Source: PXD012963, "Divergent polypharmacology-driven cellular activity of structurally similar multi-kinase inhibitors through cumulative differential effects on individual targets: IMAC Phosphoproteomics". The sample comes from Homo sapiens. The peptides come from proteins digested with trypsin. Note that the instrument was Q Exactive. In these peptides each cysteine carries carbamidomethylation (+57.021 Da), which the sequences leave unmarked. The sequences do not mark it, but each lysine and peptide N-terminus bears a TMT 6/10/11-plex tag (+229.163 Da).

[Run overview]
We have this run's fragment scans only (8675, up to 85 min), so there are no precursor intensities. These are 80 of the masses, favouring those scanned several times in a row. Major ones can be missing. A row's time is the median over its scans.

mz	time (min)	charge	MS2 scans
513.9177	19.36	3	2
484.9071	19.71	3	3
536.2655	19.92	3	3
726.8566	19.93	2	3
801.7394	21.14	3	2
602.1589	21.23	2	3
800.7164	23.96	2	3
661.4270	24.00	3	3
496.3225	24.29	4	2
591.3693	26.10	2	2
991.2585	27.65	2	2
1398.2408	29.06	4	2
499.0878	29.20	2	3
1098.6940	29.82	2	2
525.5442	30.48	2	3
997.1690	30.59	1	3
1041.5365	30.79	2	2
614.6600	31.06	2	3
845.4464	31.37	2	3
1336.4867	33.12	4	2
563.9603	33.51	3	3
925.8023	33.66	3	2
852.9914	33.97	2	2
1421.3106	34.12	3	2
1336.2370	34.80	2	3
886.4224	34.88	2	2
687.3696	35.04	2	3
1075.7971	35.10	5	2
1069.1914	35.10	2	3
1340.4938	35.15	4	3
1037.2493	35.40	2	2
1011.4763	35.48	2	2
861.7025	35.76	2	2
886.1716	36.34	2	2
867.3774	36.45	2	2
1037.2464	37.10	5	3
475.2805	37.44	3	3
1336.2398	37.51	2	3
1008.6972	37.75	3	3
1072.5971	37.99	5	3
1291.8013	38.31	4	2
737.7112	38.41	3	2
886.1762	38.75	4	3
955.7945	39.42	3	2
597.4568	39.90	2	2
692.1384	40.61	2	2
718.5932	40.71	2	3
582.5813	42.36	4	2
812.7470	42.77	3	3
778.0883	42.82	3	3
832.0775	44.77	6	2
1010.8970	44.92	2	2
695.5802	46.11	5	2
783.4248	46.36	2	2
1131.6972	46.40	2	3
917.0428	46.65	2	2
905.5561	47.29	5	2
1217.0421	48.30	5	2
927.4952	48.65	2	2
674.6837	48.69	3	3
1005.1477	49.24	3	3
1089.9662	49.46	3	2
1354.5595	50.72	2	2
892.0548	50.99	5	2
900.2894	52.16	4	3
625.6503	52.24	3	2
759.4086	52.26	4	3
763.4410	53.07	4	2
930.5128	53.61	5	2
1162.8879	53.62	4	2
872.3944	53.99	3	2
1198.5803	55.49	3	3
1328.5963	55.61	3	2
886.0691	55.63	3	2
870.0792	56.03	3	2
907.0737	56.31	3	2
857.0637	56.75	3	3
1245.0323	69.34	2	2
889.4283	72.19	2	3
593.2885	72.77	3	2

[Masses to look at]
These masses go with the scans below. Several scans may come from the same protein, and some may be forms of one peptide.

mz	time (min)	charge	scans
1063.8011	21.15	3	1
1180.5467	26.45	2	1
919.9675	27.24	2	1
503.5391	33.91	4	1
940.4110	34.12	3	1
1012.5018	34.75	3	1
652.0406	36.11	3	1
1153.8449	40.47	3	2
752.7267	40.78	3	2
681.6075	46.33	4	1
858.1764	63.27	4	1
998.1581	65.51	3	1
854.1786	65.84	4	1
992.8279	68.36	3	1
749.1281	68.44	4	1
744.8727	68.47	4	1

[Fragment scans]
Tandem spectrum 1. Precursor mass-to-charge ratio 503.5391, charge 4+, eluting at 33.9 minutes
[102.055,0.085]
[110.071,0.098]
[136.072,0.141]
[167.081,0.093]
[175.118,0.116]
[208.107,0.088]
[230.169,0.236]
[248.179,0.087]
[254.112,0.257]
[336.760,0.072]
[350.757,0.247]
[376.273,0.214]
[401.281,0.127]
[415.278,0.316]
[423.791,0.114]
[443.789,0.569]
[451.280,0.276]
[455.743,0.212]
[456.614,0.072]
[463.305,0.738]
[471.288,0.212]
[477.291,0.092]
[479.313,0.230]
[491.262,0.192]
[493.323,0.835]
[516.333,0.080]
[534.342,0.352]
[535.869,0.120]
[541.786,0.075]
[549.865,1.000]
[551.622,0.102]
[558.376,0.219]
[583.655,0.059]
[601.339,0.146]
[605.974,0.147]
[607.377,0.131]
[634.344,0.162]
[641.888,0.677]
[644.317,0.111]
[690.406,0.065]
Best candidate: GKIEVLDS[Phospho]PASK 99%
Source protein: NOP protein chaperone 1 (NOPCHAP1, Q8N5I9)
Identified fragments:
ion	m/z
y1	376.273
y2	463.305
y3	534.342
b4++	443.789
b5++	493.323
b6++	549.865
b7++	607.377
y3-H2O	516.333
b8-H3PO4++	641.888
E immonium	102.055
cleaved tag	230.169

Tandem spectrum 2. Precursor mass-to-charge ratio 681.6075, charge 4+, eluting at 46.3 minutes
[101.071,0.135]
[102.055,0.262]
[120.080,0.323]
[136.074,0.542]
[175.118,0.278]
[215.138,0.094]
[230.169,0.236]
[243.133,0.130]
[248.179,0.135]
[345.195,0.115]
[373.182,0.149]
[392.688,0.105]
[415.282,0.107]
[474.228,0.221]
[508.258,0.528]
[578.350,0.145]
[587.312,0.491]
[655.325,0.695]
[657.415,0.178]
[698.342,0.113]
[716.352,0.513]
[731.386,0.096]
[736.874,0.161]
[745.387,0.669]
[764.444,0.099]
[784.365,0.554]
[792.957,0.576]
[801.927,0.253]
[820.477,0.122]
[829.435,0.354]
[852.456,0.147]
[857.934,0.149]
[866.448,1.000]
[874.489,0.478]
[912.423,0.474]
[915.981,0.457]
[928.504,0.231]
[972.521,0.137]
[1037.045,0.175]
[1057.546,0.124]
Best candidate: DYFEQYGKIEVIEIM[Oxidation]TDR 99%
Source protein: Heterogeneous nuclear ribonucleoprotein A1 (HNRNPA1, P09651) (or a close relative)
Identified fragments:
ion	m/z
y1	175.118
b1	345.195
b2	508.258
b3	655.325
b4	784.365
b5	912.423
b8++	745.387
b9++	801.927
b10++	866.448
b11++	915.981
b12++	972.521
b13++	1037.045
y3-H2O	373.182
y4-CH4SO	474.228
y5-CH4SO	587.312
y6-CH4SO	716.352
y7-CH4SO	829.435
y8-CH4SO	928.504
y9-CH4SO	1057.546
b8-NH3++	736.874
b10-NH3++	857.934
int. IE-CO	215.138
int. IE	243.133
int. GK	415.282
int. YGK	578.350
Q immonium	101.071
E immonium	102.055
F immonium	120.080
Y immonium	136.074
cleaved tag	230.169

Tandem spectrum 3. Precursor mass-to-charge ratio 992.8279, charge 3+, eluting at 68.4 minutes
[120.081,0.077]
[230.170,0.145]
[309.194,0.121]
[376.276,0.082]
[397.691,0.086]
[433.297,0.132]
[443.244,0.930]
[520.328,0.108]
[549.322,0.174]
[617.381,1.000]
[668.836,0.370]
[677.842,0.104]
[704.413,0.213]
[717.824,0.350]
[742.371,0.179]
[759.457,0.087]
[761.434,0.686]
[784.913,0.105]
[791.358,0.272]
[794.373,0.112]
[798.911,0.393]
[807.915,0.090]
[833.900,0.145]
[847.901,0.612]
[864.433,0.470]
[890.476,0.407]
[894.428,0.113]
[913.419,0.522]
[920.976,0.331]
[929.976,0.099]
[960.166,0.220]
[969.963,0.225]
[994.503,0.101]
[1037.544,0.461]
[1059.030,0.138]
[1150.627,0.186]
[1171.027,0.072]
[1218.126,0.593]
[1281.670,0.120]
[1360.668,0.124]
Best candidate: SGS[Phospho]PRPTEPTDFLMLFEGSPSGK selected as M+1 85%; S[Phospho]GSPRPTEPTDFLMLFEGSPSGK selected as M+1 10%
The doubt is over which residue is modified.
Source protein: Centrosomal protein of 131 kDa (CEP131, Q9UPN4)
Identified fragments (top candidate):
ion	m/z
y1	376.276
y2	433.297
y3	520.328
y4	617.381
y4++	309.194
y5	704.413
y6	761.434
y7	890.476
y8	1037.544
y9	1150.627
y10	1281.670
y20++	1218.126
b5	794.373
b5++	397.691
b11++	717.824
b12++	791.358
b13++	847.901
b14++	913.419
b15++	969.963
b3-H3PO4	443.244
b11-H3PO4++	668.836
b12-H3PO4++	742.371
b13-H3PO4++	798.911
b14-H3PO4++	864.433
b15-H3PO4++	920.976
b16-H3PO4++	994.503
b17-H3PO4++	1059.030
F immonium	120.081
cleaved tag	230.170

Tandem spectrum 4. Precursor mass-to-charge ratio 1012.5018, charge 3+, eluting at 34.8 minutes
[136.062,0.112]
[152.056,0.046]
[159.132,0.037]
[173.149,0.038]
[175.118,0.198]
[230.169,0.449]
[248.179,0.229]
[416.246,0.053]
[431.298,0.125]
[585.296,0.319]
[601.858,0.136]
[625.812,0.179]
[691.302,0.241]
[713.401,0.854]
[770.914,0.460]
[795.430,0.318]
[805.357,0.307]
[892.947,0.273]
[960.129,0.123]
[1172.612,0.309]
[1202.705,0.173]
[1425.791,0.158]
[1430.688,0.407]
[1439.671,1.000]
Best candidate: WCDKSDEDDWSKPLPPSER selected as M+1 90%
Source protein: ATP-dependent RNA helicase DDX3X (DDX3X, O00571)
Identified fragments:
ion	m/z
y1	175.118
y5	585.296
y7	795.430
y10	1425.791
y10++	713.401
y11++	770.914
y13++	892.947
y16++	1172.612
b1	416.246
b3	691.302
b6++	625.812
b9++	805.357
b18++	1430.688
cleaved tag	230.169

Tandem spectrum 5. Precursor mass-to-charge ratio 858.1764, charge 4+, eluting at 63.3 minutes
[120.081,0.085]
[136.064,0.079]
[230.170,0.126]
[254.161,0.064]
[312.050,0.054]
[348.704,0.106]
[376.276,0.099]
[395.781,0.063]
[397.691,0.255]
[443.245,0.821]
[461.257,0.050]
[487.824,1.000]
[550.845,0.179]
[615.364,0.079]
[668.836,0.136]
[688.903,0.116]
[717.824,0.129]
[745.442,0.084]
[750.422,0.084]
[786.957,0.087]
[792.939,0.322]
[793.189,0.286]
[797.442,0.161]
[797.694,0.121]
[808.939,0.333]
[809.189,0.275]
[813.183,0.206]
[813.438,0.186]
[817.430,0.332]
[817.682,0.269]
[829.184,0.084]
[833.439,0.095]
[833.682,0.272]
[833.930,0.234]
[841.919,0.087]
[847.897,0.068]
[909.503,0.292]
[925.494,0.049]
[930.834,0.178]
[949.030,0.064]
Best candidate: SGS[Phospho]PRPTEPTDFLM[Oxidation]LFEGS[Phospho]PSGKK selected as M+1 80%; S[Phospho]GSPRPTEPTDFLM[Oxidation]LFEGS[Phospho]PSGKK selected as M+1 5%
The doubt is over which residue is modified.
Source protein: Centrosomal protein of 131 kDa (CEP131, Q9UPN4)
Identified fragments (top candidate):
ion	m/z
y1	376.276
y3++	395.781
y5++	487.824
y8+++	443.245
b5++	397.691
b11++	717.824
b13++	847.897
y7-H3PO4++	550.845
y8-H3PO4++	615.364
y9-H3PO4++	688.903
y10-H3PO4++	745.442
y13-H3PO4++	949.030
b5-H3PO4++	348.704
b11-H3PO4++	668.836
parent-H3PO4++++	833.439
int. PR	254.161
F immonium	120.081
cleaved tag	230.170
parent-H3PO4++++ M+1	833.682
parent-H3PO4++++ M+2	833.930

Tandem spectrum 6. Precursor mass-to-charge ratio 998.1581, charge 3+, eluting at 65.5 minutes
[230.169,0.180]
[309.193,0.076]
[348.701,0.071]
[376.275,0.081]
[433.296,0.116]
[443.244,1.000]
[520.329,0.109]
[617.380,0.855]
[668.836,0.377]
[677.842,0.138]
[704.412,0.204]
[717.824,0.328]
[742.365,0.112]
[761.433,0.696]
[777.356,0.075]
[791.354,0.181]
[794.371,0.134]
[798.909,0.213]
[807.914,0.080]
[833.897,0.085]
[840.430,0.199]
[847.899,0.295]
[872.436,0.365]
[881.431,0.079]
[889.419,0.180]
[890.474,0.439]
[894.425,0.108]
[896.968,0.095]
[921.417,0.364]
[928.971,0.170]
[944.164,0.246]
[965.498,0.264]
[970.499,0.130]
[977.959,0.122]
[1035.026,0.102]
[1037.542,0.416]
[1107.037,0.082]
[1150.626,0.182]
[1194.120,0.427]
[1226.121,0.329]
Best candidate: SGS[Phospho]PRPTEPTDFLM[Oxidation]LFEGSPSGK selected as M+1 90%; S[Phospho]GSPRPTEPTDFLM[Oxidation]LFEGSPSGK selected as M+1 10%
The doubt is over which residue is modified.
Source protein: Centrosomal protein of 131 kDa (CEP131, Q9UPN4)
Identified fragments (top candidate):
ion	m/z
y1	376.275
y2	433.296
y3	520.329
y4	617.380
y4++	309.193
y5	704.412
y6	761.433
y7	890.474
y8	1037.542
y9	1150.626
y20++	1226.121
b5	794.371
b11++	717.824
b12++	791.354
b13++	847.899
b14++	921.417
b15++	977.959
y20-CH4SO++	1194.120
b3-H3PO4	443.244
b5-H3PO4++	348.701
b11-H3PO4++	668.836
b12-H3PO4++	742.365
b13-H3PO4++	798.909
b14-H3PO4++	872.436
b15-H3PO4++	928.971
cleaved tag	230.169

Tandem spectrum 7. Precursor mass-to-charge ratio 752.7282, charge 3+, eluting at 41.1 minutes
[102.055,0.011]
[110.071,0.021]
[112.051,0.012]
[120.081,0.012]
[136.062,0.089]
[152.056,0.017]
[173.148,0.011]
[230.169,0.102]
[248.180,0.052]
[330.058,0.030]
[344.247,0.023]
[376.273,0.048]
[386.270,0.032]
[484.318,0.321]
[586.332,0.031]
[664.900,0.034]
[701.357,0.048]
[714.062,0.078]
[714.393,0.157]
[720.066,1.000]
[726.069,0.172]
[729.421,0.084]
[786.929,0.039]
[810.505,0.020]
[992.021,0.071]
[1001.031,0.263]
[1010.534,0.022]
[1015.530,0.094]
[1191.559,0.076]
Best candidate: RMS[Phospho]DEFVDSFKK 99%
Source protein: Bcl2-associated agonist of cell death (BAD, Q92934)
Identified fragments:
ion	m/z
y1	376.273
y4++	484.318
y7++	664.900
y8++	729.421
y9++	786.929
b1	386.270
b3-H3PO4	586.332
b4-H3PO4	701.357
b8-H3PO4	1191.559
parent-H3PO4+++	720.066
E immonium	102.055
F immonium	120.081
cleaved tag	230.169

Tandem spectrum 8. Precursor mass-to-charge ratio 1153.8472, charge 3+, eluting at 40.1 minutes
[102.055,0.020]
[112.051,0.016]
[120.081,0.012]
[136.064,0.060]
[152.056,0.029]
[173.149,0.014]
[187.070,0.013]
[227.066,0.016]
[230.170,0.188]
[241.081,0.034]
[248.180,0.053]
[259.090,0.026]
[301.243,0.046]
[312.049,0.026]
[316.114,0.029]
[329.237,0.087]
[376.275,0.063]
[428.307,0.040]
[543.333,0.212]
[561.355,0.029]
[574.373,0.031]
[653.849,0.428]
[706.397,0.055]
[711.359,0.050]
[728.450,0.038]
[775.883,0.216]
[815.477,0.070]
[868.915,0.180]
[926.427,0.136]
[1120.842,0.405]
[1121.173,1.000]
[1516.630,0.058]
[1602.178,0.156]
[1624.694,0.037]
Best candidate: VVDYS[Phospho]QFQESDDADEDYGRDSGPPTK selected as M+1 70%; VVDYSQFQES[Phospho]DDADEDYGRDSGPPTK selected as M+1 20%
The doubt is over which residue is modified.
Source protein: Nuclear ubiquitous casein and cyclin-dependent kinase substrate 1 (NUCKS1, Q9H1E3)
Identified fragments (top candidate):
ion	m/z
y1	376.275
y3	574.373
y5	728.450
y6	815.477
y10++	653.849
y11++	711.359
y12++	775.883
y14++	868.915
y15++	926.427
b1	329.237
b2	428.307
b3	543.333
b4	706.397
a1	301.243
parent-H3PO4+++	1120.842
int. DA	187.070
int. ADE	316.114
E immonium	102.055
F immonium	120.081
cleaved tag	230.170
parent-H3PO4+++ M+1	1121.173

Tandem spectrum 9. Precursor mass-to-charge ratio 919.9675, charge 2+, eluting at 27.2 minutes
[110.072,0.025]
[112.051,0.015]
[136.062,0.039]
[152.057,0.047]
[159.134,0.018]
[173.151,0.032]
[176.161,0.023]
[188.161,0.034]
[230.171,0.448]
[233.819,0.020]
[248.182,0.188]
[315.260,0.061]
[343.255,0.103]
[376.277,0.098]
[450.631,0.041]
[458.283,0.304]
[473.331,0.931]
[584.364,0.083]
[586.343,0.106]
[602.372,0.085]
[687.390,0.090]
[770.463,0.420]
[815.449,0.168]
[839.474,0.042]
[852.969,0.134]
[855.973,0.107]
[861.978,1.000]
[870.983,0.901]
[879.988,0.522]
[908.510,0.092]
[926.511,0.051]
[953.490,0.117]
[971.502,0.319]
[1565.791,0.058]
Best candidate: IDGATQSS[Phospho]PAEPK 95%
Source protein: Leucine-rich repeat flightless-interacting protein 1 (LRRFIP1, Q32MZ4)
Identified fragments:
ion	m/z
y1	376.277
y2	473.331
y3	602.372
y5	770.463
b1	343.255
b2	458.283
b4	586.343
b5	687.390
b6	815.449
y3-H2O	584.364
y7-H3PO4	926.511
b8-H3PO4	971.502
a1	315.260
parent-H3PO4++	870.983
cleaved tag	230.171

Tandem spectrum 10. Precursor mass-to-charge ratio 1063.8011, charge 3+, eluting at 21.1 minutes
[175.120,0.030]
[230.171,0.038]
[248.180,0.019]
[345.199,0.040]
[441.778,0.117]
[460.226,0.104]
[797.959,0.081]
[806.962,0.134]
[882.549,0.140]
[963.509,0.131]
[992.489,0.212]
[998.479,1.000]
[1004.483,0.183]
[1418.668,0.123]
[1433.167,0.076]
Best candidate: DDSHS[Phospho]AEDS[Phospho]EDEKEDHKNVR 45%; DDS[Phospho]HSAEDS[Phospho]EDEKEDHKNVR 40%
The doubt is over which residue is modified.
Source protein: Nuclear ubiquitous casein and cyclin-dependent kinase substrate 1 (NUCKS1, Q9H1E3)
Identified fragments (top candidate):
ion	m/z
y1	175.120
y5	882.549
y5++	441.778
y9++	806.962
b1	345.199
b2	460.226
y9-H2O++	797.959
y12-H3PO4++	963.509
cleaved tag	230.171

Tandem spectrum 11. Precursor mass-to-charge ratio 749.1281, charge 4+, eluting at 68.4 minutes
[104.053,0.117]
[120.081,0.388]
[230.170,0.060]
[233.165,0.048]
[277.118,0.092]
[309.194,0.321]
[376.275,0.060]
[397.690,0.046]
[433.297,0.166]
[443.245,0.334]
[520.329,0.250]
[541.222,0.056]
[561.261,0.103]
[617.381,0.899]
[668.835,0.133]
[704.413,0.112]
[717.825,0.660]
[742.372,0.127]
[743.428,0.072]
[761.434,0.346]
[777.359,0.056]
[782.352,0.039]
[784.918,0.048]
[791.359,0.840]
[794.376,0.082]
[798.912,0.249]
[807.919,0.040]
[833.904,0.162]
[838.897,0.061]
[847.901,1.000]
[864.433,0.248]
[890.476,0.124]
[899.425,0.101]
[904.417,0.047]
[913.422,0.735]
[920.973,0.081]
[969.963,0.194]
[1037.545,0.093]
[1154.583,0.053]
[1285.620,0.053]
Best candidate: SGS[Phospho]PRPTEPTDFLM[Oxidation]LFEGSPSGK selected as M+2 75%; S[Phospho]GSPRPTEPTDFLM[Oxidation]LFEGSPSGK selected as M+2 20%
The doubt is over which residue is modified.
Source protein: Centrosomal protein of 131 kDa (CEP131, Q9UPN4)
Identified fragments (top candidate):
ion	m/z
y1	376.275
y2	433.297
y3	520.329
y4	617.381
y4++	309.194
y5	704.413
y6	761.434
y7	890.476
y8	1037.545
b3	541.222
b5	794.376
b5++	397.690
b8++	561.261
b11++	717.825
b12++	791.359
b13++	847.901
y6-H2O	743.428
b3-H3PO4	443.245
b11-H3PO4++	668.835
b12-H3PO4++	742.372
b12-H2O++	782.352
b13-H3PO4++	798.912
b13-H2O++	838.897
int. FE	277.118
M immonium	104.053
F immonium	120.081
cleaved tag	230.170

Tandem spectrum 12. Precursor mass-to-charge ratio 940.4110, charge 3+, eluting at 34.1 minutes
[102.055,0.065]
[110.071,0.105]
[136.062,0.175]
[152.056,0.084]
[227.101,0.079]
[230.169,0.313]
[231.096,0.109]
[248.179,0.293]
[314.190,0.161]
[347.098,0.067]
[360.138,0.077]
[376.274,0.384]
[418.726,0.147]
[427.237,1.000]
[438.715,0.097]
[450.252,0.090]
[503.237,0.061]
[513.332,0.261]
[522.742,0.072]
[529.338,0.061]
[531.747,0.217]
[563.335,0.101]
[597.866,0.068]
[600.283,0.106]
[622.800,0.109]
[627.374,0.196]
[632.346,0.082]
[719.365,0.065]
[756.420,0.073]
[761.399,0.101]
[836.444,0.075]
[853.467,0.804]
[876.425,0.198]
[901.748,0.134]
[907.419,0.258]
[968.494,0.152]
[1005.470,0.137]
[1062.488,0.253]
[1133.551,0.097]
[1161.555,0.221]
Best candidate: GEELT[Phospho]YDYQFDFEDDQHK selected as M+2 25%; GEELTY[Phospho]DYQFDFEDDQHK selected as M+2 15%; GEELT[Phospho]YDYQ[Deamidated]FDFEDDQHK selected as M+1 15%; GEELTYDY[Phospho]QFDFEDDQHK selected as M+2 5%
Source protein: Histone-lysine N-methyltransferase 2D (KMT2D, O14686), if the peptide is right
Identified fragments (top candidate):
ion	m/z
y1	376.274
y2	513.332
y4	756.420
y8-H2O++	622.800
E immonium	102.055
H immonium	110.071
cleaved tag	230.169

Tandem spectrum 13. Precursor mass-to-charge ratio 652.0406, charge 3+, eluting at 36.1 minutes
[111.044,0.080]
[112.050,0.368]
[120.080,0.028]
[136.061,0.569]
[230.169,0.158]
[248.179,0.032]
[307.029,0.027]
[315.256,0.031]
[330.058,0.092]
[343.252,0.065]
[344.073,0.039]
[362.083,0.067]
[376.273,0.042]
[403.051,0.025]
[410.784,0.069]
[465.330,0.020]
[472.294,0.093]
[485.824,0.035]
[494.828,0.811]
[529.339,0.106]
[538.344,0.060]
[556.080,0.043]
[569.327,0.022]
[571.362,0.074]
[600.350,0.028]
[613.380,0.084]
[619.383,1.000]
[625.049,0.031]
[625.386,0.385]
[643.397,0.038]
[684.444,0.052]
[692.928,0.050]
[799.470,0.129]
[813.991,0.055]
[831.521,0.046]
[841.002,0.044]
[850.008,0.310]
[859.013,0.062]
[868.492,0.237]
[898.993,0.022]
Best candidate: IEVLDS[Phospho]PASKK 99%
Source protein: NOP protein chaperone 1 (NOPCHAP1, Q8N5I9)
Identified fragments:
ion	m/z
y1	376.273
y3++	410.784
y5++	494.828
b1	343.252
b2	472.294
b3	571.362
b4	684.444
b5	799.470
y5-H2O++	485.824
y6-H3PO4++	529.339
y6-H2O++	569.327
y8-H3PO4++	643.397
y9-H3PO4++	692.928
b6-H3PO4	868.492
a1	315.256
parent-H3PO4+++	619.383
int. PASK	613.380
cleaved tag	230.169

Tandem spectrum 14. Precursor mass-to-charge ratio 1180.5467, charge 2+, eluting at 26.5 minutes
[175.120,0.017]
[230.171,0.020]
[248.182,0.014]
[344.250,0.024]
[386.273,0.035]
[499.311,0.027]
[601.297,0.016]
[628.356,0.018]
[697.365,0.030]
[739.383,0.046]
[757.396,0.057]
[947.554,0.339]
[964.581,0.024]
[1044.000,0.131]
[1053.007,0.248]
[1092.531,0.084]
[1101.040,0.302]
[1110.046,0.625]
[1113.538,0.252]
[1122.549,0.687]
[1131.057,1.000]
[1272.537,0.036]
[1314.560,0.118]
Best candidate: RGLLYDS[Phospho]DEEDEERPAR selected as M+1 90%
Source protein: DNA replication licensing factor MCM2 (MCM2, P49736)
Identified fragments:
ion	m/z
y1	175.120
y4	499.311
y5	628.356
y6	757.396
b1	386.273
b6	947.554
y6-H2O	739.383
y11-H3PO4	1314.560
b16-H3PO4++	1044.000
parent-H3PO4++	1131.057
cleaved tag	230.171

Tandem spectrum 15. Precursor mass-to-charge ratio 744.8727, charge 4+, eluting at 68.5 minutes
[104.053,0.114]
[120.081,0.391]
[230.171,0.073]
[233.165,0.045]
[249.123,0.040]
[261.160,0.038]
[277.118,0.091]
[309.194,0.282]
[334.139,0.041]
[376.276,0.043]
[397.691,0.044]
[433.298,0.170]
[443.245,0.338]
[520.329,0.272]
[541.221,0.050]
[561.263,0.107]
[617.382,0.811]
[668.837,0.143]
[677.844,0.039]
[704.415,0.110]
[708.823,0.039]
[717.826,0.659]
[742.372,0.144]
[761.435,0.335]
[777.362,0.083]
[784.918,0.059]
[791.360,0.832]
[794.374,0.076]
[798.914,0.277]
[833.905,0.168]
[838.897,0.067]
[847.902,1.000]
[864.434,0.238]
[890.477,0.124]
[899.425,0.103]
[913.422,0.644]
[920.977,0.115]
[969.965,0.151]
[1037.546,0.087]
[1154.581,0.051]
Best candidate: SGS[Phospho]PRPTEPTDFLMLFEGSPSGK selected as M+1 70%; S[Phospho]GSPRPTEPTDFLMLFEGSPSGK selected as M+1 25%
The doubt is over which residue is modified.
Source protein: Centrosomal protein of 131 kDa (CEP131, Q9UPN4)
Identified fragments (top candidate):
ion	m/z
y1	376.276
y2	433.298
y3	520.329
y4	617.382
y4++	309.194
y5	704.415
y6	761.435
y7	890.477
y8	1037.546
b3	541.221
b5	794.374
b5++	397.691
b8++	561.263
b11++	717.826
b12++	791.360
b13++	847.902
b14++	913.422
b15++	969.965
b3-H3PO4	443.245
b11-H3PO4++	668.837
b11-H2O++	708.823
b12-H3PO4++	742.372
b13-H3PO4++	798.914
b13-H2O++	838.897
b14-H3PO4++	864.434
b15-H3PO4++	920.977
int. FL-CO	233.165
int. FE-CO	249.123
int. FL	261.160
int. FE	277.118
int. FEG	334.139
M immonium	104.053
F immonium	120.081
cleaved tag	230.171

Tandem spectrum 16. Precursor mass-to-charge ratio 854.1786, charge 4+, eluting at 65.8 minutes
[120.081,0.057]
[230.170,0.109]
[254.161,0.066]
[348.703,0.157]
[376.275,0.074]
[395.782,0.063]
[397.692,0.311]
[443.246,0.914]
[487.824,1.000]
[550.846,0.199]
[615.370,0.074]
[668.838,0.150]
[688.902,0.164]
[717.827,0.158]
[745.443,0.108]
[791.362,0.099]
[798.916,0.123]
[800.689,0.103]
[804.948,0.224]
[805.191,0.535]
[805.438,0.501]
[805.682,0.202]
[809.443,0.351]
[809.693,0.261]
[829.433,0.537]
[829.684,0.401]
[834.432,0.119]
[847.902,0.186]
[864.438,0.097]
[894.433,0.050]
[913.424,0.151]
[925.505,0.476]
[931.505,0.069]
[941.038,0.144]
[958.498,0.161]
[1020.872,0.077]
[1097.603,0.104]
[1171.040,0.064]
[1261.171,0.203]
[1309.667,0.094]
Best candidate: SGS[Phospho]PRPTEPTDFLMLFEGS[Phospho]PSGKK selected as M+1 85%; S[Phospho]GSPRPTEPTDFLMLFEGS[Phospho]PSGKK selected as M+1 10%
The doubt is over which residue is modified.
Source protein: Centrosomal protein of 131 kDa (CEP131, Q9UPN4)
Identified fragments (top candidate):
ion	m/z
y1	376.275
y3++	395.782
y5++	487.824
b5++	397.692
b11++	717.827
b12++	791.362
b13++	847.902
b14++	913.424
y7-H3PO4++	550.846
y8-H3PO4++	615.370
y9-H3PO4++	688.902
y10-H3PO4++	745.443
y13-H3PO4++	941.038
y16-H3PO4++	1097.603
y19-H3PO4++	1261.171
b5-H3PO4++	348.703
b11-H3PO4++	668.838
b13-H3PO4++	798.916
b14-H3PO4++	864.438
b19-H3PO4++	1171.040
parent-H3PO4++++	829.433
int. PR	254.161
F immonium	120.081
cleaved tag	230.170
parent-H3PO4++++ M+1	829.684

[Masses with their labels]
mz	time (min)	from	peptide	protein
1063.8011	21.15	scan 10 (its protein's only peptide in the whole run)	DDSHS[Phospho]AEDS[Phospho]EDEKEDHKNVR (site uncertain)	NUCKS1 (rests on one peptide)
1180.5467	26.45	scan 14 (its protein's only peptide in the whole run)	RGLLYDS[Phospho]DEEDEERPAR selected as M+1	MCM2 (rests on one peptide)
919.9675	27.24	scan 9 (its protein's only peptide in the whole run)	IDGATQSS[Phospho]PAEPK	LRRFIP1 (rests on one peptide)
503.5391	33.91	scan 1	GKIEVLDS[Phospho]PASK	NOPCHAP1
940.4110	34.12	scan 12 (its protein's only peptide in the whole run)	GEELT[Phospho]YDYQFDFEDDQHK selected as M+2 (only a guess)	KMT2D, if the peptide is right (rests on one peptide)
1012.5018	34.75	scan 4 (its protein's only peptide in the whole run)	WCDKSDEDDWSKPLPPSER selected as M+1	DDX3X (rests on one peptide)
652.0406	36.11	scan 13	IEVLDS[Phospho]PASKK	NOPCHAP1
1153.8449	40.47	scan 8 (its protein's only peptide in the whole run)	VVDYS[Phospho]QFQESDDADEDYGRDSGPPTK selected as M+1 (site uncertain)	NUCKS1 (rests on one peptide)
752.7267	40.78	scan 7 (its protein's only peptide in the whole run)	RMS[Phospho]DEFVDSFKK	BAD (rests on one peptide)
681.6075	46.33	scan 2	DYFEQYGKIEVIEIM[Oxidation]TDR	HNRNPA1 (or a close relative)
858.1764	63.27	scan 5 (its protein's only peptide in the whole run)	SGS[Phospho]PRPTEPTDFLM[Oxidation]LFEGS[Phospho]PSGKK selected as M+1 (site uncertain)	CEP131 (rests on one peptide)
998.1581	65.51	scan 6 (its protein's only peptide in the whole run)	SGS[Phospho]PRPTEPTDFLM[Oxidation]LFEGSPSGK selected as M+1 (site uncertain)	CEP131 (rests on one peptide)
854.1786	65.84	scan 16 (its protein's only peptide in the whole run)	SGS[Phospho]PRPTEPTDFLMLFEGS[Phospho]PSGKK selected as M+1 (site uncertain)	CEP131 (rests on one peptide)
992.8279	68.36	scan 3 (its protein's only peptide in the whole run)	SGS[Phospho]PRPTEPTDFLMLFEGSPSGK selected as M+1 (site uncertain)	CEP131 (rests on one peptide)
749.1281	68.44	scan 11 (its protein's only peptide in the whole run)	SGS[Phospho]PRPTEPTDFLM[Oxidation]LFEGSPSGK selected as M+2 (site uncertain)	CEP131 (rests on one peptide)
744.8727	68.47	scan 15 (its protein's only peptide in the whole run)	SGS[Phospho]PRPTEPTDFLMLFEGSPSGK selected as M+1 (site uncertain)	CEP131 (rests on one peptide)

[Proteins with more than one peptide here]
- Scans 1 and 13: 2 peptides of NOP protein chaperone 1 (NOPCHAP1, Q8N5I9). These scans cover residues 171-183 of its 185 residues.
- Scans 3, 5, 6, 11, 15 and 16: 2 peptides of Centrosomal protein of 131 kDa (CEP131, Q9UPN4). These scans cover residues 87-110 of its 1083 residues.
- Scans 8 and 10: 2 peptides of Nuclear ubiquitous casein and cyclin-dependent kinase substrate 1 (NUCKS1, Q9H1E3). These scans cover residues 10-35 and 71-90 of its 243 residues.